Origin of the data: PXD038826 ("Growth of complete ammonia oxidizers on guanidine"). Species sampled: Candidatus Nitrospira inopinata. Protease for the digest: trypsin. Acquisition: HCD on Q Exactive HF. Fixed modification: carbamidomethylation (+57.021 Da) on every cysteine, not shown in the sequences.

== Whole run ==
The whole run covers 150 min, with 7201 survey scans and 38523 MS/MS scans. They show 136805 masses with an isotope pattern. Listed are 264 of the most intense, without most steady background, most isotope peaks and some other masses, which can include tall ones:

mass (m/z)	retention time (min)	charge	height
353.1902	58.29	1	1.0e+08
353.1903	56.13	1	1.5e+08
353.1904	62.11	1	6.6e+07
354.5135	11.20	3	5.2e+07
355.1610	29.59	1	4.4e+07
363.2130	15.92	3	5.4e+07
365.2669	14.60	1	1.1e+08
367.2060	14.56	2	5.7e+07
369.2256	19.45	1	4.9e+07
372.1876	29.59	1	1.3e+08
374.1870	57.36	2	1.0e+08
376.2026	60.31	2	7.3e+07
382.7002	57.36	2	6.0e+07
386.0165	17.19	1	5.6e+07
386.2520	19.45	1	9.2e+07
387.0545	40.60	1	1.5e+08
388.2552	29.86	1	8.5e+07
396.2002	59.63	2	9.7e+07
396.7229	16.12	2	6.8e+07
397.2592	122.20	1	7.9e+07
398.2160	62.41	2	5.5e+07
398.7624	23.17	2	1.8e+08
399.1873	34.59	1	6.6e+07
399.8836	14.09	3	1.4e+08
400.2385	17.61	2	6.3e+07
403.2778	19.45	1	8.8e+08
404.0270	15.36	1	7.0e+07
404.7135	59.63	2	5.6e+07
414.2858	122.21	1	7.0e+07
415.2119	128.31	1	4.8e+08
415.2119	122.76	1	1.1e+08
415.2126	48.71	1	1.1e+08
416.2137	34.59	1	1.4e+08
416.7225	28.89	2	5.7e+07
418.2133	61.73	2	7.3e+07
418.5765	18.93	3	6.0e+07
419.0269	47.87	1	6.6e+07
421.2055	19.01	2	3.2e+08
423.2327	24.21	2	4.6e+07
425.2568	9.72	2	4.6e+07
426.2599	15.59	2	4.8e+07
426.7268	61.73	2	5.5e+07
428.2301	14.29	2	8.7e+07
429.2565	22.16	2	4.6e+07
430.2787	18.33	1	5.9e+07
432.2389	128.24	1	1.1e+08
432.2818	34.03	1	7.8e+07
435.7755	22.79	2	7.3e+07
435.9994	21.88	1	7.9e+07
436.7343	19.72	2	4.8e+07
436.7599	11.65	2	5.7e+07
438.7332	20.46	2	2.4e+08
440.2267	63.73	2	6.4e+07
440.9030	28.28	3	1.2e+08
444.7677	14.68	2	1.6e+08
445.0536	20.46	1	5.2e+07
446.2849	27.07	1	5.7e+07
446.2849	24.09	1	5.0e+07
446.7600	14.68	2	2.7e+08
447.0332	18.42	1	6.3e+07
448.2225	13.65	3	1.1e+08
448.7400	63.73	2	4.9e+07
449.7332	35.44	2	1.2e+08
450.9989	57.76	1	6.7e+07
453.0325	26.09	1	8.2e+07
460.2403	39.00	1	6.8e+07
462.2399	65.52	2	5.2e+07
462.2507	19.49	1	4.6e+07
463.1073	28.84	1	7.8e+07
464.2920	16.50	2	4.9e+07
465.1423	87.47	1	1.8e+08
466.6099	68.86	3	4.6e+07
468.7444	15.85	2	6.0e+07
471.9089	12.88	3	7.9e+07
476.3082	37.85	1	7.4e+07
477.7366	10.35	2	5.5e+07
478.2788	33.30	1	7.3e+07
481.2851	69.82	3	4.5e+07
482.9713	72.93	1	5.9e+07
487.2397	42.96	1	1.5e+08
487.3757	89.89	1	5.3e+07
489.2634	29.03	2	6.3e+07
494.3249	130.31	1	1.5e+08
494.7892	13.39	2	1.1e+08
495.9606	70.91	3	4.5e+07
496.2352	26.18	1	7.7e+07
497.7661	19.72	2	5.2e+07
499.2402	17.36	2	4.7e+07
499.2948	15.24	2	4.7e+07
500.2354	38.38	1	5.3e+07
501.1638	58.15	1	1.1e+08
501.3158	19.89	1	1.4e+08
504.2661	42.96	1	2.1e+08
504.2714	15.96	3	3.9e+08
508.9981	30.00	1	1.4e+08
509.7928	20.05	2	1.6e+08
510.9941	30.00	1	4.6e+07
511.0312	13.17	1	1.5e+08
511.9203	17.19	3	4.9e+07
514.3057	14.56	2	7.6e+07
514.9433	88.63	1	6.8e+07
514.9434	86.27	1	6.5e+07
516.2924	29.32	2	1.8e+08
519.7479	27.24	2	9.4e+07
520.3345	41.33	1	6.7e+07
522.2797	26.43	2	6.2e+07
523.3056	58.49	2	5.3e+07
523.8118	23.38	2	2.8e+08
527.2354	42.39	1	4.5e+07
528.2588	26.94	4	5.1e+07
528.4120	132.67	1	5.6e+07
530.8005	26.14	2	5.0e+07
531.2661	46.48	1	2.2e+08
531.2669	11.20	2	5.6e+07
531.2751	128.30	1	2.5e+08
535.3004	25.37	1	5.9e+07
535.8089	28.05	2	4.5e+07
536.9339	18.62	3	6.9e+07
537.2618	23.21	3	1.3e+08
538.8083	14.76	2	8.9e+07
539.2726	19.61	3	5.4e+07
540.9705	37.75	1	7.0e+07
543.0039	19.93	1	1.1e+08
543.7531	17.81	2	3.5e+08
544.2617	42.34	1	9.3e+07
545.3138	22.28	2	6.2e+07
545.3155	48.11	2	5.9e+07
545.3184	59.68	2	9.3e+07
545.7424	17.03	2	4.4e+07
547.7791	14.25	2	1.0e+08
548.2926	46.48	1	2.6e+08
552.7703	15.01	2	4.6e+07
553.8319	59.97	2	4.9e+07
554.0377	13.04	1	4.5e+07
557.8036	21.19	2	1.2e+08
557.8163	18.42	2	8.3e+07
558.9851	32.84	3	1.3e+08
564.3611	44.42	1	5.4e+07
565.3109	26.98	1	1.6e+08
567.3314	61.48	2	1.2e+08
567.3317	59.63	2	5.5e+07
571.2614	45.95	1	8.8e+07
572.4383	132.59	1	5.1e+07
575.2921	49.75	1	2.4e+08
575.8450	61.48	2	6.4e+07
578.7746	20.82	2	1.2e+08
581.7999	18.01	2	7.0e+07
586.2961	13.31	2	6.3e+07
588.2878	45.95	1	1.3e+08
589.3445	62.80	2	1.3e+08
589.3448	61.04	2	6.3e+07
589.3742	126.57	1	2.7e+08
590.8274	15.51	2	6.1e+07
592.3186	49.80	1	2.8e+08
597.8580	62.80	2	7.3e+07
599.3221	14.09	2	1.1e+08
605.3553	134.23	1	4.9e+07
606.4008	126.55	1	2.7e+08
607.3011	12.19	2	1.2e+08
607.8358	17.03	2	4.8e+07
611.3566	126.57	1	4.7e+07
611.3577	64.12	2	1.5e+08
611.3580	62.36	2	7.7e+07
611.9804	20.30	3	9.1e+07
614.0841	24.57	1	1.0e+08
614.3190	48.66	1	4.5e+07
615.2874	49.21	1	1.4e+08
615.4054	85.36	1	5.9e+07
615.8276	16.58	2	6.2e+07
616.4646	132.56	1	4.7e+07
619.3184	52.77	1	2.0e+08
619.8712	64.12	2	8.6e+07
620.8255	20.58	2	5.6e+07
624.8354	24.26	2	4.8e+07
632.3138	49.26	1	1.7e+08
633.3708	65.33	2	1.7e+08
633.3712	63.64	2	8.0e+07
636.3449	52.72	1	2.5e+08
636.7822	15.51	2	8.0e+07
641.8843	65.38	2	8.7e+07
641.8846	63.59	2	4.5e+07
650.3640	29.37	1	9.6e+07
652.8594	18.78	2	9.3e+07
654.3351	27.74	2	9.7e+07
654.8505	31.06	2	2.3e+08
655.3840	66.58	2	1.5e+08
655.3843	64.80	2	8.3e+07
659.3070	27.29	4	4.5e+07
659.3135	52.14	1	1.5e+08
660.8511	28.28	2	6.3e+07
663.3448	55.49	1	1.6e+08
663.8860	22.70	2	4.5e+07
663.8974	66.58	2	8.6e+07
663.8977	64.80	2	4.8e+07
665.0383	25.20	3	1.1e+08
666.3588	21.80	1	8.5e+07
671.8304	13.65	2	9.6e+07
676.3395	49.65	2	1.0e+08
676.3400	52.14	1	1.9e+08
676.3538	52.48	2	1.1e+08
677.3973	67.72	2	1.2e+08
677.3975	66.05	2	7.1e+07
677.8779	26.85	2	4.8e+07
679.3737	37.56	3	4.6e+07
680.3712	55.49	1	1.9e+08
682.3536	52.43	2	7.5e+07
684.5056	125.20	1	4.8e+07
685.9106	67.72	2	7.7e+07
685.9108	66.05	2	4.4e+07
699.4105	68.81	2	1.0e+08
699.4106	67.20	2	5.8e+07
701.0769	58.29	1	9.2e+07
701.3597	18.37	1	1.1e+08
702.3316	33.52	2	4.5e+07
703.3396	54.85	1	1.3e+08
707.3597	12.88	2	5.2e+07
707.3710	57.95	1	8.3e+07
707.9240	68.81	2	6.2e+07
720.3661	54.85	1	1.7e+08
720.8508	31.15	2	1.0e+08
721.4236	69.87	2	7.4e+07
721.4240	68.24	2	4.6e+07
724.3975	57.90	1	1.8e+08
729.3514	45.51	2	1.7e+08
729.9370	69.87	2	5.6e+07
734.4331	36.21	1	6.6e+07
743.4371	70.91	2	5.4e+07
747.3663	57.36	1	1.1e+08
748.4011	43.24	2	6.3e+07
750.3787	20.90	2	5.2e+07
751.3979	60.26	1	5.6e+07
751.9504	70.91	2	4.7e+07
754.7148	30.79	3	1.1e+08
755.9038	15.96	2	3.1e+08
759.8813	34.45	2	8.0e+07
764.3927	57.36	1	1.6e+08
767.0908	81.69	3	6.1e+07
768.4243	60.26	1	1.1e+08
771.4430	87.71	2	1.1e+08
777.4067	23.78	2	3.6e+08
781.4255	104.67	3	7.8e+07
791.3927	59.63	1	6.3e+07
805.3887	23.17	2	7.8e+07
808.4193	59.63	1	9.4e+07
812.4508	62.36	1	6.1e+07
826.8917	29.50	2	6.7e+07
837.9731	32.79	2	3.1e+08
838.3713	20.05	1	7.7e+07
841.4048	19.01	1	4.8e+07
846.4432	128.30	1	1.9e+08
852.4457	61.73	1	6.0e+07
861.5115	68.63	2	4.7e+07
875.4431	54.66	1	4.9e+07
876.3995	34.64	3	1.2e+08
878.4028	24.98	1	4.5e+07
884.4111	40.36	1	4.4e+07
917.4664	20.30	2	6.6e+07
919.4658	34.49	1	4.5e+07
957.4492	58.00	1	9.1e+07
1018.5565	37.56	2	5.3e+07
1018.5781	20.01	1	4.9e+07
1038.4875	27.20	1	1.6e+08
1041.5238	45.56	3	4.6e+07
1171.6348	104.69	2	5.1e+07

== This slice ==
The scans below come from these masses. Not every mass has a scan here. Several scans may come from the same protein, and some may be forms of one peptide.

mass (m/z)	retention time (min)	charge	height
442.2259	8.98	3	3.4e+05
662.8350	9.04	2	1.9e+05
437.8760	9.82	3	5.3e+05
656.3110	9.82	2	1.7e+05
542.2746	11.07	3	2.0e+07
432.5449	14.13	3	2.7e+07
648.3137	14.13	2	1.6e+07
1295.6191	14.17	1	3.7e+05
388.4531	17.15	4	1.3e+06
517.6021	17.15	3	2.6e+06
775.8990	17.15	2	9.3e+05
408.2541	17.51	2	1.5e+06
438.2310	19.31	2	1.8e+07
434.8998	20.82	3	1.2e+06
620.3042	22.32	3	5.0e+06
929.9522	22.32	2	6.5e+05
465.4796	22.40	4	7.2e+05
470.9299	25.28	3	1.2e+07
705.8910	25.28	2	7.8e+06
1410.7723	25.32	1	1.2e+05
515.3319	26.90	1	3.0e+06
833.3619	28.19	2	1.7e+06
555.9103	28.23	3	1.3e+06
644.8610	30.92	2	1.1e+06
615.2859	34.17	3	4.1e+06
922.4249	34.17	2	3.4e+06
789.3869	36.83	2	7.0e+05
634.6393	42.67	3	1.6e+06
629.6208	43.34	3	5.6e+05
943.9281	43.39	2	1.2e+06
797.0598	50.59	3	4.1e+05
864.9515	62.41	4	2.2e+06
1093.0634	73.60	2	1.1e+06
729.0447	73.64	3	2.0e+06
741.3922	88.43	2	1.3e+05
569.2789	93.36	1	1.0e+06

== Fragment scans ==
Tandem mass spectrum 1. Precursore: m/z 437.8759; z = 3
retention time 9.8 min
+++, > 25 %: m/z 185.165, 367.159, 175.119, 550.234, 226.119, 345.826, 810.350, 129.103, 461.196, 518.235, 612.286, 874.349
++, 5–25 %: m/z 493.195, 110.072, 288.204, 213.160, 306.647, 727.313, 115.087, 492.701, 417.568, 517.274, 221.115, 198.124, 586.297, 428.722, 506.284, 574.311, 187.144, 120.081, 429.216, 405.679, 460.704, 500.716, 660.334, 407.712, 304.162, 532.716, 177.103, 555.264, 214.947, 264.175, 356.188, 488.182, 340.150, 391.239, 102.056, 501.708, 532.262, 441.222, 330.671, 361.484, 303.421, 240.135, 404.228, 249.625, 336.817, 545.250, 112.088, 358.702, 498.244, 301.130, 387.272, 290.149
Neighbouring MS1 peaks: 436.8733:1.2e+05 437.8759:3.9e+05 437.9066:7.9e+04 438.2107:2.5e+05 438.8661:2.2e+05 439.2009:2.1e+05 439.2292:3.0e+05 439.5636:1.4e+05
Interpreted peaks: a2 (185.17); y10^3 (367.16); y1 (175.12); y10^2 (550.23); y8-64 (810.35); y10-64^2 (518.24); y6 (612.29); y8 (874.35); y9-17^2 (493.20); Imm-H (110.07); b2 (213.16); y6^2 (306.65); y7 (727.31); y9-18^2 (492.70); y3^2 (221.12); y2 (304.16); y5 (555.26); internal-PQM(+15.99)D (488.18); Imm-E (102.06); y9^2 (501.71); y3 (441.22); y4^2 (249.63); Imm-R-17 (112.09); y4 (498.24)
Assignment: LVPQM(+15.99)DGGGHER [almost certain, 99%]

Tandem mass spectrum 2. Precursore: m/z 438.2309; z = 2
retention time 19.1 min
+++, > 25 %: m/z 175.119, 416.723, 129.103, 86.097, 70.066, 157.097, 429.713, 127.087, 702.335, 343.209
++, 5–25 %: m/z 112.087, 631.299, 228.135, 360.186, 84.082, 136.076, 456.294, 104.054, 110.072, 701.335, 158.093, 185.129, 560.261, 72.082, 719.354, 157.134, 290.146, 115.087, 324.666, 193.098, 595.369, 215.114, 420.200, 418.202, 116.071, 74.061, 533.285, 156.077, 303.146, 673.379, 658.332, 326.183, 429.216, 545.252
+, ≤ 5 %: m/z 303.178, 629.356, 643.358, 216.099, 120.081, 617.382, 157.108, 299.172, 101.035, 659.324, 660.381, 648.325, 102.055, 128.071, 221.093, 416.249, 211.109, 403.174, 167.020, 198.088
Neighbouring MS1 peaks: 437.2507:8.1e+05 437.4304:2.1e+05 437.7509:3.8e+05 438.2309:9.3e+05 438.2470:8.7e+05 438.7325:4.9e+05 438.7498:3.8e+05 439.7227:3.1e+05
Interpreted peaks: y1 (175.12); a1 (129.10); Imm-L/I (86.10); b1 (157.10); prec-17^2 (429.71); y6-17 (702.34); Imm-R-17 (112.09); y5-17 (631.30); b2 (228.14); y6^2 (360.19); Imm-M (104.05); b6 (701.34); y1-17 (158.09); y4-17 (560.26); y2 (290.15); y5^2 (324.67); y1-18 (157.11); b3 (299.17); y5 (648.33); internal-MRD (403.17)
Assignment: (+43.01)-IAAMRDR [highly likely, 90%]

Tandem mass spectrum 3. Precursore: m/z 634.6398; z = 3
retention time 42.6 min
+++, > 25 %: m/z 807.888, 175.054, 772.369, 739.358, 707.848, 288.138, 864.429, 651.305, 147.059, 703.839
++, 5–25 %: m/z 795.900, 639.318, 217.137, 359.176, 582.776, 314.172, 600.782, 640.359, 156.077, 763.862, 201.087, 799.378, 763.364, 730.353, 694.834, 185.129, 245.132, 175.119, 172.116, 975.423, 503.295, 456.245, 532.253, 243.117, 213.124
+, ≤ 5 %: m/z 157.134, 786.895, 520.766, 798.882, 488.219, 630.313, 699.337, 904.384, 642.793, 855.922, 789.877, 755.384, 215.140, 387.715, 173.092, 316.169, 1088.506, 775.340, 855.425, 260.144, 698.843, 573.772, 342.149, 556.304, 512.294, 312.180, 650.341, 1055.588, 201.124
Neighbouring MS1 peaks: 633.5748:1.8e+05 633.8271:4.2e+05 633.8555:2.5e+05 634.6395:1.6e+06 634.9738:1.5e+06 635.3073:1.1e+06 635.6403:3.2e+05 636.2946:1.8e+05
Interpreted peaks: y13^2 (807.89); b1 (175.05); y12^2 (772.37); y11^2 (707.85); b2 (288.14); y14^2 (864.43); y10^2 (651.31); a1 (147.06); b3 (359.18); internal-LAE (314.17); y9^2 (600.78); y5 (640.36); y1 (156.08); y12-17^2 (763.86); internal-AE (201.09); y13-17^2 (799.38); y12-18^2 (763.36); internal-LA (185.13); y7^2 (456.25); internal-LA-28 (157.13); y8^2 (520.77); y13-18^2 (798.88); b4 (488.22); y11-17^2 (699.34); y10-17^2 (642.79); y14-17^2 (855.92); y6 (755.38); internal-LT (215.14); internal-AE-28 (173.09); y14-18^2 (855.43); a2 (260.14); y11-18^2 (698.84); y4 (512.29); y2 (312.18); internal-SL (201.12)
Assignment: (+43.01)-MLAELTCERDQSLRH [highly likely, 90%]

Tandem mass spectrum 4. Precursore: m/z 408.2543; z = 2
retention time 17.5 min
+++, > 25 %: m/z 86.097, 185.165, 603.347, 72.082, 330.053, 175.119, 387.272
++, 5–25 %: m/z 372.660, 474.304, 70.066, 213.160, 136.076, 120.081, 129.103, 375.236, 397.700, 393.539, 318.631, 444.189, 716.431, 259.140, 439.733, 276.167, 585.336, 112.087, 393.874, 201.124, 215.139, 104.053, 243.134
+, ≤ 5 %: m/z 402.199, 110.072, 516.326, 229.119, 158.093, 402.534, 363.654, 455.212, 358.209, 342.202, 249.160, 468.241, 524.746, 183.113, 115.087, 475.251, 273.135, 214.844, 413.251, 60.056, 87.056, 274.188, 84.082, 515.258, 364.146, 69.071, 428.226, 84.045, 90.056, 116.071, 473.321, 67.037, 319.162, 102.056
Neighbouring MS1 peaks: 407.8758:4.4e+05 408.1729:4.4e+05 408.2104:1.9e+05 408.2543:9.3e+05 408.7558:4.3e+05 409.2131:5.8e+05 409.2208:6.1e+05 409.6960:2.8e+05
Interpreted peaks: Imm-L/I (86.10); a2 (185.17); y5 (603.35); Imm-V (72.08); y1 (175.12); y4 (474.30); b2 (213.16); y3 (375.24); y6 (716.43); y2-17 (259.14); y2 (276.17); y5-18 (585.34); Imm-R-17 (112.09); internal-VT (201.12); internal-IE-28 (215.14); internal-IE (243.13); internal-EV (229.12); y1-17 (158.09); y3-17 (358.21); b3 (342.20); internal-VT-18 (183.11); Imm-E-18 (84.05); Imm-E (102.06)
Assignment: VIEVVTR [almost certain, 99%]

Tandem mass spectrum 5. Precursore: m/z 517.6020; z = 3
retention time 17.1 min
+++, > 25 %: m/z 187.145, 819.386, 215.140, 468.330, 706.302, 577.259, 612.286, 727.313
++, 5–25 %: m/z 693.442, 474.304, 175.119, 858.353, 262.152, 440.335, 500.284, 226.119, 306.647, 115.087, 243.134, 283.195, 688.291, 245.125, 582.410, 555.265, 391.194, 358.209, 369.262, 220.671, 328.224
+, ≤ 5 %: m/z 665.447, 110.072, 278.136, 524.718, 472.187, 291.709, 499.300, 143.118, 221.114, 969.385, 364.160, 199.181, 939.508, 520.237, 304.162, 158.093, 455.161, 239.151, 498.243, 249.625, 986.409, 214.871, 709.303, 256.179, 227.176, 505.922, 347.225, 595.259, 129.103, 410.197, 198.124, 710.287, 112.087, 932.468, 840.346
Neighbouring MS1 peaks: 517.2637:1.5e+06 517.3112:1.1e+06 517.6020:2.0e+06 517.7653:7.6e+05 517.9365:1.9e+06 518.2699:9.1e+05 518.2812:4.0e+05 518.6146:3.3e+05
Compared with scan 1, the neutral mass is about 239.18 Da heavier. The peaks in common include that scan's y2, y3^2, y4, y4^2, y5, y6, y6^2 and y7.
Interpreted peaks: b4 (468.33); y6 (612.29); y7 (727.31); b6 (693.44); y1 (175.12); y8 (858.35); a4 (440.34); y6^2 (306.65); b5^2 (283.20); y5 (555.27); b3 (369.26); a6 (665.45); Imm-H (110.07); y5^2 (278.14); internal-PQMD (472.19); y3^2 (221.11); y9-17 (969.39); y7^2 (364.16); b8 (939.51); y2 (304.16); y1-17 (158.09); b2-17 (239.15); y4 (498.24); y4^2 (249.63); y9 (986.41); y7-18 (709.30); b2 (256.18); b6^2 (347.23); y6-17 (595.26); y7-17 (710.29); Imm-R-17 (112.09); y8-18 (840.35)
Assignment: VRLVPQMDGGGHER [almost certain, 99%]

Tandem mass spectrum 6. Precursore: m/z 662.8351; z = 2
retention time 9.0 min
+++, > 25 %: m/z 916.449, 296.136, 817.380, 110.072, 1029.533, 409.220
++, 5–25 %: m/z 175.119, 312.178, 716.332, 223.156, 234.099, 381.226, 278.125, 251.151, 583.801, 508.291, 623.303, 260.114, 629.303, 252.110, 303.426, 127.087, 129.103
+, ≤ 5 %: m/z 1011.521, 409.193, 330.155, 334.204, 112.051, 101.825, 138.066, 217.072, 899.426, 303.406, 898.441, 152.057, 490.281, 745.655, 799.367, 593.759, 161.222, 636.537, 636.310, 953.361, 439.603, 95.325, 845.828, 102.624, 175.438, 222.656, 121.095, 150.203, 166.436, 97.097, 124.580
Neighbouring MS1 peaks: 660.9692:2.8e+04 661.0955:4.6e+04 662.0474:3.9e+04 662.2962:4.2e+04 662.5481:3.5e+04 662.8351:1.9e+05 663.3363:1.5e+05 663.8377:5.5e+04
Interpreted peaks: y8 (916.45); b3 (296.14); y7 (817.38); Imm-H (110.07); y9 (1029.53); b4 (409.22); y1 (175.12); y2 (312.18); y6 (716.33); internal-HI-28 (223.16); a4 (381.23); b3-18 (278.13); internal-HI (251.15); y10^2 (583.80); b5 (508.29); y5 (629.30); y9-18 (1011.52); y7^2 (409.19); y8-17 (899.43); y8-18 (898.44); b5-18 (490.28); y7-18 (799.37)
Assignment: GTHIVTSSTEHR [almost certain, 99%]

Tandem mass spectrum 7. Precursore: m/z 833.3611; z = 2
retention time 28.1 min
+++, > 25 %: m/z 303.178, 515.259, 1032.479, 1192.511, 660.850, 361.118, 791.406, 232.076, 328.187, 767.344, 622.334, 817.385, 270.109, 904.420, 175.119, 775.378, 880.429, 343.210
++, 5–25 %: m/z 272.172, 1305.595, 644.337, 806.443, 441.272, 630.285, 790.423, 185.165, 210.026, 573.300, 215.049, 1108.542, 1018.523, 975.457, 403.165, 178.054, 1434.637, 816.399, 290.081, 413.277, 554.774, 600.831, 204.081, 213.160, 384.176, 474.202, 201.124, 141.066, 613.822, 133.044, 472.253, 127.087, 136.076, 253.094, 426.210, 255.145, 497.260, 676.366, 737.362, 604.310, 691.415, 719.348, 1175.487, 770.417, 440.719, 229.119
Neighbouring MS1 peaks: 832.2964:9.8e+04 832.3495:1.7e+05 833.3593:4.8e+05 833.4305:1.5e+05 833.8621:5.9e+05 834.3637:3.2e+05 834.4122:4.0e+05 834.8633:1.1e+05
Interpreted peaks: y10 (1032.48); y11 (1192.51); b3 (361.12); b2 (232.08); y8 (904.42); y1 (175.12); y7 (775.38); y3 (343.21); y2 (272.17); y12 (1305.60); y6 (644.34); y5 (573.30); y9 (975.46); internal-CEL (403.17); y13 (1434.64); a2 (204.08); b4 (474.20); Imm-C(cam) (133.04); y4 (472.25); y2-17 (255.15); y11-17 (1175.49)
Assignment: ACELCGAEMATEAPR [almost certain, 99%]

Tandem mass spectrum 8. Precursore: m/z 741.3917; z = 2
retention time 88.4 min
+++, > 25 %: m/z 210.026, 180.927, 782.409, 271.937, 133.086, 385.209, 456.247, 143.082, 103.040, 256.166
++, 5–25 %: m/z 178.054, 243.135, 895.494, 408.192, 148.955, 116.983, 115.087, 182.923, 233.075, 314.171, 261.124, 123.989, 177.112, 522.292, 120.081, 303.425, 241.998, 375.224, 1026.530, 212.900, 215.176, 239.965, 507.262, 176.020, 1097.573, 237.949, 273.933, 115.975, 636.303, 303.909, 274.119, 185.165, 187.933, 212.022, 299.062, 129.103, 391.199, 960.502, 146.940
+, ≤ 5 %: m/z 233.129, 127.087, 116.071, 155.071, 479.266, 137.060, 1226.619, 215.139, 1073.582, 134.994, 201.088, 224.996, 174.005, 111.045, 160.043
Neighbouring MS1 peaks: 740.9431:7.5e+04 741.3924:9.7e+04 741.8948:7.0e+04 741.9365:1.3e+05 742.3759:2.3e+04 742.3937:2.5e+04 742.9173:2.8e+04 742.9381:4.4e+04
Interpreted peaks: y6 (782.41); b3 (385.21); b4 (456.25); b1 (143.08); b2 (256.17); y7 (895.49); internal-PYF (408.19); a1 (115.09); internal-LEA (314.17); y4 (522.29); Imm-F (120.08); y3 (375.22); y8 (1026.53); internal-PYFV (507.26); y9 (1097.57); internal-PYFVE (636.30); y1-18 (129.10); y10 (1226.62)
Assignment: (+43.01)-VLEAMLPYFVEK [highly likely, 90%]

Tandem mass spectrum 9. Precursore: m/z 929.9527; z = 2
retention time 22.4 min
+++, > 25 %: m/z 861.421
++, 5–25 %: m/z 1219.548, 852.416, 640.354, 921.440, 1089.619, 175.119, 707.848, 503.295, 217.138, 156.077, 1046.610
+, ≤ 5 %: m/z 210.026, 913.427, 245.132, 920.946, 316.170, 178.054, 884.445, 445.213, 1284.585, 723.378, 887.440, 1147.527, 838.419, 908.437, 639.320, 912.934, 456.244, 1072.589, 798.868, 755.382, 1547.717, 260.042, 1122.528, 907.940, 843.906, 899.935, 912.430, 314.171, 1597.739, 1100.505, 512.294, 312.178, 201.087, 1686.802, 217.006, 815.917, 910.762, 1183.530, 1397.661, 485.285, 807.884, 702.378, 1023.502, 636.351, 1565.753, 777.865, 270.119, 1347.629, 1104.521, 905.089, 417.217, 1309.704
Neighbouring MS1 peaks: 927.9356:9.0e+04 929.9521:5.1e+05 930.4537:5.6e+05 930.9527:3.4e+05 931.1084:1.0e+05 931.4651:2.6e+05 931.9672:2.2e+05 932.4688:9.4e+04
Against scan 3, the neutral mass is about 43.01 Da lighter. Shared peaks include scan 3's y1, y2, y4, y5, y6, y7^2, y11^2 and y13^2. Moved by the same mass: scan 3's b2 to 245.13, b3 to 316.17, b4 to 445.21.
Interpreted peaks: b10 (1219.55); b14^2 (852.42); y5 (640.35); prec-17^2 (921.44); y11^2 (707.85); a2 (217.14); y1 (156.08); b2 (245.13); prec-18^2 (920.95); b3 (316.17); b4 (445.21); y10-17 (1284.59); y7^2 (456.24); y6 (755.38); b13 (1547.72); b14-17^2 (843.91); internal-LAE (314.17); y13-17 (1597.74); y4 (512.29); y2 (312.18); b14-17 (1686.80); y9-17 (1183.53); y11-17 (1397.66); internal-QSLR (485.29); y13^2 (807.88); y8-17 (1023.50); b9 (1104.52); a4 (417.22)
Assignment: MLAELTCERDQSLRH [almost certain, 99%]

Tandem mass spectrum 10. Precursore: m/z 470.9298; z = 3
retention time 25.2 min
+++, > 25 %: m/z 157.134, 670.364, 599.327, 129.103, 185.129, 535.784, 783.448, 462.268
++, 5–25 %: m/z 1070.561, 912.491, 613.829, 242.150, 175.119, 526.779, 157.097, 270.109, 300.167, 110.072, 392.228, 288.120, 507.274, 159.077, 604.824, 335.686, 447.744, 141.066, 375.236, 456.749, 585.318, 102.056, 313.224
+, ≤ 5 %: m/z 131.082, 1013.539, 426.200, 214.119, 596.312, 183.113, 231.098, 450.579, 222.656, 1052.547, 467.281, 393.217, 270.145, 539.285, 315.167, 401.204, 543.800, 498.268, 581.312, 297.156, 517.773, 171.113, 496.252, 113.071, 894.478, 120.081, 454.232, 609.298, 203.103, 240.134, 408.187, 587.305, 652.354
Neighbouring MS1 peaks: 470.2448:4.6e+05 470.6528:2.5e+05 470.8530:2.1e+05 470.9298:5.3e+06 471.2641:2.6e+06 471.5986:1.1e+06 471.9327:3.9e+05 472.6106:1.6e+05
Interpreted peaks: a2 (157.13); y6 (670.36); y5 (599.33); internal-GV-28 (129.10); b2 (185.13); y10^2 (535.78); y7 (783.45); y4 (462.27); y10 (1070.56); y8 (912.49); y12^2 (613.83); b3 (242.15); y1 (175.12); y10-18^2 (526.78); internal-GV (157.10); internal-GTE-18 (270.11); y5^2 (300.17); Imm-H (110.07); y7^2 (392.23); internal-GTE (288.12); y9^2 (507.27); internal-GT (159.08); y12-18^2 (604.82); y6^2 (335.69); y8-18^2 (447.74); internal-GT-18 (141.07); y3 (375.24); y8^2 (456.75); y11^2 (585.32); Imm-E (102.06); internal-GT-28 (131.08); y9 (1013.54); internal-GVG (214.12); internal-TE (231.10); y10-18 (1052.55); internal-GVGT (315.17); internal-GTEL (401.20); y9-18^2 (498.27); y5-18 (581.31); internal-LG (171.11); y8-18 (894.48); internal-TE-28 (203.10); y6-18 (652.35)
Assignment: ALGVGTELAHSSIR [almost certain, 99%]

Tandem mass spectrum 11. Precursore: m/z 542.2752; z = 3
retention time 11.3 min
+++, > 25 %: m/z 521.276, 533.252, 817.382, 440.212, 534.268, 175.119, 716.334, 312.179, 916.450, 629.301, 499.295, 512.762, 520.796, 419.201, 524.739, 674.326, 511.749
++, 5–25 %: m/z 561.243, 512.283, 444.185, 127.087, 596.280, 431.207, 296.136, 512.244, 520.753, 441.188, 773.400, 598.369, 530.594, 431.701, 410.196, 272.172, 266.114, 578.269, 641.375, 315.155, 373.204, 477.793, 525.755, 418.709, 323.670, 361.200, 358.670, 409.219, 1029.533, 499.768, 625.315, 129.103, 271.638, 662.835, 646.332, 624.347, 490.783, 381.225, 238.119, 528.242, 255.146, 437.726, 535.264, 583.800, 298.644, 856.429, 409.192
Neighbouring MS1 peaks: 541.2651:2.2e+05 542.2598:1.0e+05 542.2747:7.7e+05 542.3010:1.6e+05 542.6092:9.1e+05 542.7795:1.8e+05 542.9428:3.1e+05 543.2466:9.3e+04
Against scan 6, this peptide measures about 300.15 Da heavier. Shared peaks include that scan's y2, y5, y6, y7, y7^2, y8, y9 and y10^2. Moved by the same mass: that scan's b3 to 596.28 (b5 here).
Interpreted peaks: y7 (817.38); y1 (175.12); y6 (716.33); y2 (312.18); y8 (916.45); y5 (629.30); b5 (596.28); internal-GTH (296.14); b5-18 (578.27); y5^2 (315.16); y6^2 (358.67); internal-GTHI (409.22); y9 (1029.53); y11-18^2 (625.32); y4^2 (271.64); y12^2 (662.84); y10^2 (583.80); b5^2 (298.64); y7^2 (409.19)
Assignment: EK(+43.01)GTHIVTSSTEHR [more likely than not, 70%] / (+43.01)-EKGTHIVTSSTEHR [less likely, 15%]

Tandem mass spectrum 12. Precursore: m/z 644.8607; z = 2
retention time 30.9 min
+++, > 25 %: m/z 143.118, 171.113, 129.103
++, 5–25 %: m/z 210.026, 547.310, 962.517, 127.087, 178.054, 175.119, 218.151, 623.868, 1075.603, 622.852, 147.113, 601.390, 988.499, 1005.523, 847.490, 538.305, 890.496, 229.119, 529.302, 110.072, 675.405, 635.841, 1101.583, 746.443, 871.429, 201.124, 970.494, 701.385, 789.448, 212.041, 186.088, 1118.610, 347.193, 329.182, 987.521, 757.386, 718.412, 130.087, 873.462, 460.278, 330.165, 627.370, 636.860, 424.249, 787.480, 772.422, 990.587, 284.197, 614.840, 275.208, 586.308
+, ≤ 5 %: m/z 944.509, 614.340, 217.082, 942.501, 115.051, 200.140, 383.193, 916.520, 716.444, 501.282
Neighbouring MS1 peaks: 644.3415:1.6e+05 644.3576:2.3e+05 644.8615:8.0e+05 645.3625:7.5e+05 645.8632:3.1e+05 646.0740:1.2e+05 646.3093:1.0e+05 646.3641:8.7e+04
Interpreted peaks: a2 (143.12); b2 (171.11); y1-18 (129.10); y5 (547.31); y2 (218.15); y1 (147.11); y9-17 (988.50); y9 (1005.52); y8 (890.50); internal-LD (229.12); y5-18 (529.30); y10-17 (1101.58); y2-17 (201.12); y6-17 (701.39); y7 (789.45); y10 (1118.61); y3 (347.19); y3-18 (329.18); y9-18 (987.52); y6 (718.41); y1-17 (130.09); y8-17 (873.46); y4 (460.28); y3-17 (330.17); y7-17 (772.42); b3 (284.20); internal-DT (217.08); y2-18 (200.14)
Assignment: AVLDTAK(+43.01)SLEAK [highly likely, 85%]

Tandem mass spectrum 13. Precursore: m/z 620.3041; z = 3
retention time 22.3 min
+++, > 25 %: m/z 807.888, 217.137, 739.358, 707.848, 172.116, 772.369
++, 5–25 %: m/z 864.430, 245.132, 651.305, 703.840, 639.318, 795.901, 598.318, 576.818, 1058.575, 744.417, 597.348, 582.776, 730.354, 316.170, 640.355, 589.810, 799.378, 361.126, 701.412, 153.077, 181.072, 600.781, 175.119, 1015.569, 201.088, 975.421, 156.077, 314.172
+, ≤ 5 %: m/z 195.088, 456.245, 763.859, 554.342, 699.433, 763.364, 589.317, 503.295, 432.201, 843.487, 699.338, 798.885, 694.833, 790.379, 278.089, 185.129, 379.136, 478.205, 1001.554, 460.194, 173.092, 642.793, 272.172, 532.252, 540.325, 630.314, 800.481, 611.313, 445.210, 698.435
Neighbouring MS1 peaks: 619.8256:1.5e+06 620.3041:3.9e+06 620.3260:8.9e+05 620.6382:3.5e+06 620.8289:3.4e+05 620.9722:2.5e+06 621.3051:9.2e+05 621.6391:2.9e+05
Same neutral mass as scan 9, in a different charge state and at about the same time. The peaks in common include that scan's b2, b3, b4, y1, y5, y7^2, y11^2 and y13^2.
Interpreted peaks: y13^2 (807.89); a2 (217.14); y11^2 (707.85); y12^2 (772.37); y14^2 (864.43); b2 (245.13); y10^2 (651.31); b3 (316.17); y5 (640.36); y13-17^2 (799.38); y9^2 (600.78); internal-AE (201.09); y1 (156.08); internal-LAE (314.17); y7^2 (456.25); y12-17^2 (763.86); y12-18^2 (763.36); y11-17^2 (699.34); y13-18^2 (798.89); internal-LA (185.13); internal-AE-28 (173.09); y10-17^2 (642.79); b4 (445.21)
Assignment: MLAELTCERDQSLRH [almost certain, 99%]

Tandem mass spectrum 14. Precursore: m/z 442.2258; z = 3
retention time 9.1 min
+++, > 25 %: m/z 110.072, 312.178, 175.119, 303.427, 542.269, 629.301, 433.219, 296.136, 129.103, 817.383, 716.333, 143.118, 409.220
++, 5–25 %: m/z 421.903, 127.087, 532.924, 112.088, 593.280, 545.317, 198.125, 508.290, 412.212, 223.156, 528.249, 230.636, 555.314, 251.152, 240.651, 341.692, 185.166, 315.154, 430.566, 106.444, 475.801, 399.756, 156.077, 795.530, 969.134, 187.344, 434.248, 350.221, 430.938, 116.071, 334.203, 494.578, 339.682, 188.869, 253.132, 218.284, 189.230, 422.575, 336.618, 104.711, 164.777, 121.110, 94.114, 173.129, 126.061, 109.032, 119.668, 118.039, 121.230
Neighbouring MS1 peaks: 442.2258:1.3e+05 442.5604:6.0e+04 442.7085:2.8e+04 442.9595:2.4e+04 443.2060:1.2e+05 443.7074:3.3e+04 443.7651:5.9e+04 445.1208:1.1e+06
Same neutral mass as scan 6, at another charge and at about the same time. Shared peaks include that scan's b3, b4, b5, y1, y2, y5, y6 and y7.
Interpreted peaks: Imm-H (110.07); y2 (312.18); y1 (175.12); y4 (542.27); y5 (629.30); b3 (296.14); y7 (817.38); y6 (716.33); b4 (409.22); Imm-R-17 (112.09); b5 (508.29); y5^2 (315.15); internal-HIV (350.22); b7-18^2 (339.68)
Assignment: GTHIVTSSTEHR [almost certain, 99%]

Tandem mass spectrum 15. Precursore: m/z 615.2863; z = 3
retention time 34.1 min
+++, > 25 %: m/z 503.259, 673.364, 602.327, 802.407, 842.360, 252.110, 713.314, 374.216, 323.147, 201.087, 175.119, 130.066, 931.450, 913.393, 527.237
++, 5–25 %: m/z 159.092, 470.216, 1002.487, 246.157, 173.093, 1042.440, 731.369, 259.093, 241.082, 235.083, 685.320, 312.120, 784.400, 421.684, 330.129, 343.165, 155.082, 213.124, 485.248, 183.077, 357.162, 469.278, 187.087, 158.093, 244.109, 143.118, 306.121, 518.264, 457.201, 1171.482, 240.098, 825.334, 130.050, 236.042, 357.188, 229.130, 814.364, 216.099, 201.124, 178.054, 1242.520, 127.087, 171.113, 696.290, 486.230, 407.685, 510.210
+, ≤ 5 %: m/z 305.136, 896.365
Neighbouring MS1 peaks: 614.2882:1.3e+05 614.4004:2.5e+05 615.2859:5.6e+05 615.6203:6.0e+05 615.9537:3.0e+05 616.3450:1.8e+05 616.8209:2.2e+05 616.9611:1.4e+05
Interpreted peaks: y4 (503.26); y6 (673.36); y5 (602.33); y7 (802.41); b7 (842.36); b2 (252.11); b6 (713.31); y3 (374.22); b3 (323.15); internal-EA (201.09); y1 (175.12); y8 (931.45); b8 (913.39); b5 (527.24); Imm-W (159.09); b4 (470.22); y9 (1002.49); y2 (246.16); internal-EA-28 (173.09); b9 (1042.44); internal-EE (259.09); internal-EE-18 (241.08); b2-17 (235.08); a6 (685.32); internal-EAE-18 (312.12); y7-18 (784.40); b7^2 (421.68); internal-EAE (330.13); y4-18 (485.25); internal-EA-18 (183.08); b6^2 (357.16); y1-17 (158.09); internal-GW (244.11); internal-AV-28 (143.12); b3-17 (306.12); b8^2 (457.20); b10 (1171.48); b7-17 (825.33); y3-17 (357.19); y2-17 (229.13); a7 (814.36); b11 (1242.52); internal-AV (171.11); b6-17 (696.29); y4-17 (486.23); b5-17 (510.21); b3-18 (305.14); b8-17 (896.37)
Assignment: NHAFGWEAEEAVEQAR [almost certain, 99%]

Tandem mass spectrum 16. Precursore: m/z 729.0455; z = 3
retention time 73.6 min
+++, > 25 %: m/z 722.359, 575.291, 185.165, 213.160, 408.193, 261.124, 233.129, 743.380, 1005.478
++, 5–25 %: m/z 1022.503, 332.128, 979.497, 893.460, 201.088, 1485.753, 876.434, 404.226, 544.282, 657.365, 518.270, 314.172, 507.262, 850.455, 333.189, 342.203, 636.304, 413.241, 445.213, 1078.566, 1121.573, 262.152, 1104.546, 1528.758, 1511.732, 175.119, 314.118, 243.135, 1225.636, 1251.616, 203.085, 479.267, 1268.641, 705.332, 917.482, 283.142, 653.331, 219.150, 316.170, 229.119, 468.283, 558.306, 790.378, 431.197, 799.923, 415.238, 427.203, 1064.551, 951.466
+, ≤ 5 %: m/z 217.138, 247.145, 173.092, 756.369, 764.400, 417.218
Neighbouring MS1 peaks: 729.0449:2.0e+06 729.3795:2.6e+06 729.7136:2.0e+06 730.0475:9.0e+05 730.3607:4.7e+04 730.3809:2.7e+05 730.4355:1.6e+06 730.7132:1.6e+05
Interpreted peaks: y7 (722.36); y6 (575.29); a2 (185.17); b2 (213.16); internal-PYF (408.19); internal-PY (261.12); internal-PY-28 (233.13); y9-17 (1005.48); y9 (1022.50); internal-EAM (332.13); y8 (893.46); internal-EA (201.09); y8-17 (876.43); y4 (404.23); b5 (544.28); b6 (657.37); y5 (518.27); internal-LEA (314.17); internal-PYFV (507.26); y3 (333.19); b3 (342.20); internal-PYFVE (636.30); b4 (413.24); internal-LEAM (445.21); y10 (1121.57); y2 (262.15); y10-17 (1104.55); y13 (1528.76); y13-17 (1511.73); y1 (175.12); internal-EAM-18 (314.12); internal-LE (243.14); y11-17 (1251.62); internal-AM (203.09); y11 (1268.64); y7-17 (705.33); b8 (917.48); internal-FV-28 (219.15); internal-AML (316.17); internal-VE (229.12); b9 (1064.55); internal-FV (247.15); internal-EA-28 (173.09); y13-17^2 (756.37)
Assignment: VLEAMLPYFVEK(+43.01)FGNAASR [highly likely, 90%]

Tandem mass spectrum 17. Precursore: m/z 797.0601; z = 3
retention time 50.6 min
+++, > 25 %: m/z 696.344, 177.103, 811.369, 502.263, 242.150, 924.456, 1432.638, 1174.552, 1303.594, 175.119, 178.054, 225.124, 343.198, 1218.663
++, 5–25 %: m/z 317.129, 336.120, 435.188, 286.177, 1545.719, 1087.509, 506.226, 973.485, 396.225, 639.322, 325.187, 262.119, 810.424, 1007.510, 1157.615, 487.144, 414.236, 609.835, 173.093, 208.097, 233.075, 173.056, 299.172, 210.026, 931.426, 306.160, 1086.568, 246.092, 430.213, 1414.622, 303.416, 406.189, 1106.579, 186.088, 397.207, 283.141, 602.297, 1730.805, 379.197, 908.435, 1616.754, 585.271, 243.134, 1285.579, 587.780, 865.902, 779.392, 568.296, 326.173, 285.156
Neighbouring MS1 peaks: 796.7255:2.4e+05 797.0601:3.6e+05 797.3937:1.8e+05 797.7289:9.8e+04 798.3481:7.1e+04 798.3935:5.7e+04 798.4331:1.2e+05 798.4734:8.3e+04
Interpreted peaks: y6 (696.34); y7 (811.37); y4 (502.26); b2 (242.15); y8 (924.46); y12 (1432.64); y10 (1174.55); y11 (1303.59); y1 (175.12); b2-17 (225.12); b3 (343.20); internal-MNA (317.13); internal-TAI (286.18); y13 (1545.72); y9 (1087.51); b4-18 (396.23); y5 (639.32); b3-18 (325.19); b4 (414.24); internal-TA (173.09); internal-N(+0.98)G (173.06); internal-NAL (299.17); y16^2 (931.43); internal-MN (246.09); internal-AIMN (430.21); y12-18 (1414.62); y7^2 (406.19); internal-NA (186.09); b4-17 (397.21); y15 (1730.81); y14 (1616.75); internal-LE (243.13); y11-18 (1285.58); y10^2 (587.78); y15^2 (865.90); b3-17 (326.17)
Assignment: LQTAIMNALEESYLN(+0.98)GHPTER at M+1 [highly likely, 90%]

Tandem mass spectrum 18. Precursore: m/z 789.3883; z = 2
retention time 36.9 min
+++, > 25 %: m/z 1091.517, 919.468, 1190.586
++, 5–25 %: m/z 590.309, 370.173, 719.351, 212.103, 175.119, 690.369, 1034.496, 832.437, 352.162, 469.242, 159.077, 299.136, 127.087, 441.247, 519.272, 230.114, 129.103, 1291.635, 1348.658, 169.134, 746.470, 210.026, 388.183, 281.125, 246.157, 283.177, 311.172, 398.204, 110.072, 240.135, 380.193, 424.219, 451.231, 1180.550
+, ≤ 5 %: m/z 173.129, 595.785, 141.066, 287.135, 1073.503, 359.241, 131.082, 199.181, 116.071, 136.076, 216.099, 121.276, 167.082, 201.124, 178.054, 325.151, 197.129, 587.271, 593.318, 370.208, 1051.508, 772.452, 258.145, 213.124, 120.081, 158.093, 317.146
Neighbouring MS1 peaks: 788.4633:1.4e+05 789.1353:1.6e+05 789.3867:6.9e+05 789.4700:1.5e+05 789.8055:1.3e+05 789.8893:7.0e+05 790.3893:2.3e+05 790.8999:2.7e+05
Interpreted peaks: y10 (1091.52); y8 (919.47); y11 (1190.59); y5 (590.31); b5-18 (370.17); y6 (719.35); b3-18 (212.10); y1 (175.12); y9 (1034.50); y7 (832.44); b6-18 (469.24); b2 (159.08); y4 (519.27); b3 (230.11); y12 (1291.64); y13 (1348.66); b5 (388.18); y2 (246.16); internal-GTV-18 (240.14); y8-18^2 (451.23); internal-TV-28 (173.13); b2-18 (141.07); b4 (287.14); y10-18 (1073.50); y3 (359.24); a2 (131.08); internal-SAG (216.10); internal-TV (201.12); internal-GTV (258.15); y1-17 (158.09); internal-SAGT (317.15)
Assignment: ASAGTVGDSLEACLAR [almost certain, 99%]

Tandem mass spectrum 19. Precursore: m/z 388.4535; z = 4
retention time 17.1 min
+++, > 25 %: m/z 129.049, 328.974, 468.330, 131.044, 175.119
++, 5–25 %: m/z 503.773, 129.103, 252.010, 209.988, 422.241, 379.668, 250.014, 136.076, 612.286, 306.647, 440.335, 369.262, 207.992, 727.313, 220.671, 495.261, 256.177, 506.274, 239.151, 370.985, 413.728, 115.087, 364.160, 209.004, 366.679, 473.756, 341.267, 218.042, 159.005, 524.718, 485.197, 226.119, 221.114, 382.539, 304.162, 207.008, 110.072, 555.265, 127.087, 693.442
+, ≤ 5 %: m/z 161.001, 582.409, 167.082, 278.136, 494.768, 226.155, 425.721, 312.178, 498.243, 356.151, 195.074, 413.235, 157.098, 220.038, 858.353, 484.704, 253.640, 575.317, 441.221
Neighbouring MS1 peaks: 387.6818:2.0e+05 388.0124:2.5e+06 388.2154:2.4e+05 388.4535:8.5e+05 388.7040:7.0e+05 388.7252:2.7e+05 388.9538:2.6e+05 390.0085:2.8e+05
Same neutral mass as scan 5, at another charge and at about the same time. Shared peaks include that scan's y4, y5, y5^2, y6, y6^2, y7, y7^2 and y8.
Interpreted peaks: b4 (468.33); y1 (175.12); y6 (612.29); y6^2 (306.65); a4 (440.34); b3 (369.26); y7 (727.31); b2 (256.18); b2-17 (239.15); y7^2 (364.16); a3 (341.27); y9-17^2 (485.20); y3^2 (221.11); y2 (304.16); Imm-H (110.07); y5 (555.27); b6 (693.44); y5^2 (278.14); b4-17^2 (226.16); y4 (498.24); y8 (858.35); y9-18^2 (484.70); y3 (441.22)
Assignment: VRLVPQMDGGGHER [almost certain, 99%]

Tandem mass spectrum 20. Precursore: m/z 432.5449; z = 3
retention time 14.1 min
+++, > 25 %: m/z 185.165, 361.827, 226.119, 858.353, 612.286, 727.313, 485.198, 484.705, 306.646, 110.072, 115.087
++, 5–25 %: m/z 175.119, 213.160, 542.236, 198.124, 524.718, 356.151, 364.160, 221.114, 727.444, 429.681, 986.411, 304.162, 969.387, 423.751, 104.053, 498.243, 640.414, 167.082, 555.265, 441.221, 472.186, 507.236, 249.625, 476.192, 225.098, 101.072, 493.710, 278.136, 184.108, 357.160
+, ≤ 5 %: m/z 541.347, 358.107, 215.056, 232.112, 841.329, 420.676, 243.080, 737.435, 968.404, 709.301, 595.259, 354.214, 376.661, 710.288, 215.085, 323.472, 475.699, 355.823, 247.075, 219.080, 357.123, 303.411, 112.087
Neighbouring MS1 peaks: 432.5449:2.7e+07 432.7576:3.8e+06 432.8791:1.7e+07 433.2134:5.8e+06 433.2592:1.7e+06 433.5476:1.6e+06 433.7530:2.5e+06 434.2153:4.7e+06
Compared with scan 1, the neutral mass is about 15.99 Da lighter. Shared peaks include scan 1's y3, y3^2, y4, y4^2, y5, y6, y6^2 and y7. Shifted by that mass, divided by the ion's charge: scan 1's y8 to 858.35, y9^2 to 493.71, y10^2 to 542.24, y10^3 to 361.83.
Interpreted peaks: a2 (185.17); y10^3 (361.83); internal-PQ (226.12); y8 (858.35); y6 (612.29); y7 (727.31); y9-17^2 (485.20); y9-18^2 (484.71); y6^2 (306.65); Imm-H (110.07); y1 (175.12); b2 (213.16); y10^2 (542.24); internal-PQ-28 (198.12); y7^2 (364.16); y3^2 (221.11); y8^2 (429.68); y9 (986.41); y2 (304.16); y9-17 (969.39); Imm-M (104.05); y4 (498.24); y5 (555.27); y3 (441.22); internal-PQMD (472.19); y4^2 (249.63); Imm-Q (101.07); y9^2 (493.71); y5^2 (278.14); internal-PQM (357.16); y8-17 (841.33); y8-18^2 (420.68); y9-18 (968.40); y7-18 (709.30); y6-17 (595.26); y7-17 (710.29); internal-MD (247.08); internal-MD-28 (219.08); Imm-R-17 (112.09)
Assignment: LVPQMDGGGHER [almost certain, 99%]

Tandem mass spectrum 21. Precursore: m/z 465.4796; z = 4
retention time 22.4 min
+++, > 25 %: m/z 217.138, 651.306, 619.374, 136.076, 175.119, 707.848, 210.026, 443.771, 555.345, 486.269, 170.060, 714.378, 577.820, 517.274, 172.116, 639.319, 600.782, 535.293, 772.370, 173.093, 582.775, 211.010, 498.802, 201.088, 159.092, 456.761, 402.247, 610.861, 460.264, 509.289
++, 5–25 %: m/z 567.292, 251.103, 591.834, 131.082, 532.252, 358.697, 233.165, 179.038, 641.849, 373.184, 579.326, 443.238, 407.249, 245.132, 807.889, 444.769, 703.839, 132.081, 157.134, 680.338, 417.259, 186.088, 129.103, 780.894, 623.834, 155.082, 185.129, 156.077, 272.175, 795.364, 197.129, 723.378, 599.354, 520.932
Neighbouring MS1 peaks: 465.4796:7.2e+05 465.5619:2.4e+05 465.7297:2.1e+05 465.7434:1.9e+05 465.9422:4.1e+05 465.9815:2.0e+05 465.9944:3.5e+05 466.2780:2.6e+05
The same neutral mass as scan 13, at another charge and at about the same time. Recurring here: that scan's b2, y1, y9^2, y10^2, y11^2, y12^2 and y13^2.
Interpreted peaks: a2 (217.14); y10^2 (651.31); y11^2 (707.85); y9^2 (600.78); y12^2 (772.37); b2 (245.13); y13^2 (807.89); y1 (156.08)
Assignment: MLAELTCERDQSLRH [highly likely, 90%]

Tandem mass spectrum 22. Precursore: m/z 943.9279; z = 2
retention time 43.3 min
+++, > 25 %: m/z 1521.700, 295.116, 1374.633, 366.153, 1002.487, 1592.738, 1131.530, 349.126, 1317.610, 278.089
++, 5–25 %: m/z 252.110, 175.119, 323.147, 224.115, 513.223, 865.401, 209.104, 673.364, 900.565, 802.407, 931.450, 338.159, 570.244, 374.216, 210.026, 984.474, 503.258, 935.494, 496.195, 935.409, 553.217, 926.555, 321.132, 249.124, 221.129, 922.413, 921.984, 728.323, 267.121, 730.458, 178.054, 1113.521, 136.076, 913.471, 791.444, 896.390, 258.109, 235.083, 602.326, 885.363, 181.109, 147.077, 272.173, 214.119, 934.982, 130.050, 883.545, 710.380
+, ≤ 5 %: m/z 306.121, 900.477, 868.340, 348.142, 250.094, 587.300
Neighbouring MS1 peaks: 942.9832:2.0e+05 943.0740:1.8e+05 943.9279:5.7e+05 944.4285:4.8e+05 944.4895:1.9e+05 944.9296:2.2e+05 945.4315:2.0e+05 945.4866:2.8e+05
Compared with scan 15, this peptide measures about 43.00 Da heavier. Shared peaks include scan 15's y1, y3, y4, y5, y6, y7, y8 and y9. Moved by the same mass: that scan's b2 to 295.12, b3 to 366.15, b4 to 513.22, b5 to 570.24, b7 to 885.36.
Interpreted peaks: y13 (1521.70); b2 (295.12); y12 (1374.63); b3 (366.15); y9 (1002.49); y14 (1592.74); y10 (1131.53); b3-17 (349.13); y11 (1317.61); b2-17 (278.09); y1 (175.12); b4 (513.22); y15^2 (865.40); internal-HA (209.10); y6 (673.36); y7 (802.41); y8 (931.45); a3 (338.16); b5 (570.24); y3 (374.22); y9-18 (984.47); y4 (503.26); b4-17 (496.20); prec-17^2 (935.41); b5-17 (553.22); a2 (267.12); y10-18 (1113.52); internal-EQ (258.11); y5 (602.33); b7 (885.36); internal-HA-28 (181.11); b7-17 (868.34); b3-18 (348.14)
Assignment: (+43.01)-NHAFGWEAEEAVEQAR [highly likely, 90%]

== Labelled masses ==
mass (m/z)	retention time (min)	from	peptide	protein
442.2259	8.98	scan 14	GTHIVTSSTEHR	iscS
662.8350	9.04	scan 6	GTHIVTSSTEHR	iscS
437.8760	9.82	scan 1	LVPQM(+15.99)DGGGHER	iscS
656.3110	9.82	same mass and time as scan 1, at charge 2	LVPQM(+15.99)DGGGHER	iscS
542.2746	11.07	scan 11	EK(+43.01)GTHIVTSSTEHR (site uncertain)	iscS
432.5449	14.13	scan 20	LVPQMDGGGHER	iscS
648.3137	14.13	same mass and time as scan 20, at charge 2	LVPQMDGGGHER	iscS
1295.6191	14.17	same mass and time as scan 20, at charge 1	LVPQMDGGGHER	iscS
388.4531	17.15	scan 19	VRLVPQMDGGGHER	iscS
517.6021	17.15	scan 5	VRLVPQMDGGGHER	iscS
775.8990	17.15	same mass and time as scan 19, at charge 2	VRLVPQMDGGGHER	iscS
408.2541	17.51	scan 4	VIEVVTR	iscS
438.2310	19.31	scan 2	(+43.01)-IAAMRDR	iscS
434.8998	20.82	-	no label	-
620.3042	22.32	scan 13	MLAELTCERDQSLRH	Lipoprotein (A0A0S4KP45)
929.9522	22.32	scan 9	MLAELTCERDQSLRH	Lipoprotein (A0A0S4KP45)
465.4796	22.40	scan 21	MLAELTCERDQSLRH	Lipoprotein (A0A0S4KP45)
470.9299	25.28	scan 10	ALGVGTELAHSSIR	iscS
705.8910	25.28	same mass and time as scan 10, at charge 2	ALGVGTELAHSSIR	iscS
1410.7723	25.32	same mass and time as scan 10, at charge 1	ALGVGTELAHSSIR	iscS
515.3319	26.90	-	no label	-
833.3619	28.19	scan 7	ACELCGAEMATEAPR	iscS
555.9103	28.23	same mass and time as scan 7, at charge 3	ACELCGAEMATEAPR	iscS
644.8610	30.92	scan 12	AVLDTAK(+43.01)SLEAK	iscS
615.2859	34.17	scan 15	NHAFGWEAEEAVEQAR	iscS
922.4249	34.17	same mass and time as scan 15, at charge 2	NHAFGWEAEEAVEQAR	iscS
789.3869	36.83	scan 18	ASAGTVGDSLEACLAR	Lipoprotein (A0A0S4KP45)
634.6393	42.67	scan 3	(+43.01)-MLAELTCERDQSLRH	Lipoprotein (A0A0S4KP45)
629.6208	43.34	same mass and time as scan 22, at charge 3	(+43.01)-NHAFGWEAEEAVEQAR	iscS
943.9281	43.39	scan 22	(+43.01)-NHAFGWEAEEAVEQAR	iscS
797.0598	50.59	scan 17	LQTAIMNALEESYLN(+0.98)GHPTER at M+1	iscS
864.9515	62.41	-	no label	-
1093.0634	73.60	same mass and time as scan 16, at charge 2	VLEAMLPYFVEK(+43.01)FGNAASR	iscS
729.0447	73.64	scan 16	VLEAMLPYFVEK(+43.01)FGNAASR	iscS
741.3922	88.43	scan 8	(+43.01)-VLEAMLPYFVEK	iscS
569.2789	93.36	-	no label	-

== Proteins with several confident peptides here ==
- Scans 1, 2, 4, 5, 6, 7, 8, 10, 11, 12, 14, 15, 16, 17, 19, 20 and 22: 13 peptides of Cysteine desulfurase IscS (iscS, A0A0S4KQP1, Candidatus Nitrospira). These scans cover residues 19-53, 90-115, 224-237, 255-297, 342-355 and 374-380 of its 405 residues.
- Scans 3, 9, 13, 18 and 21: 2 peptides of Lipoprotein (NITINOP_0559, A0A0S4KP45, Candidatus Nitrospira). These scans cover residues 104-119 and 130-144 of its 144 residues.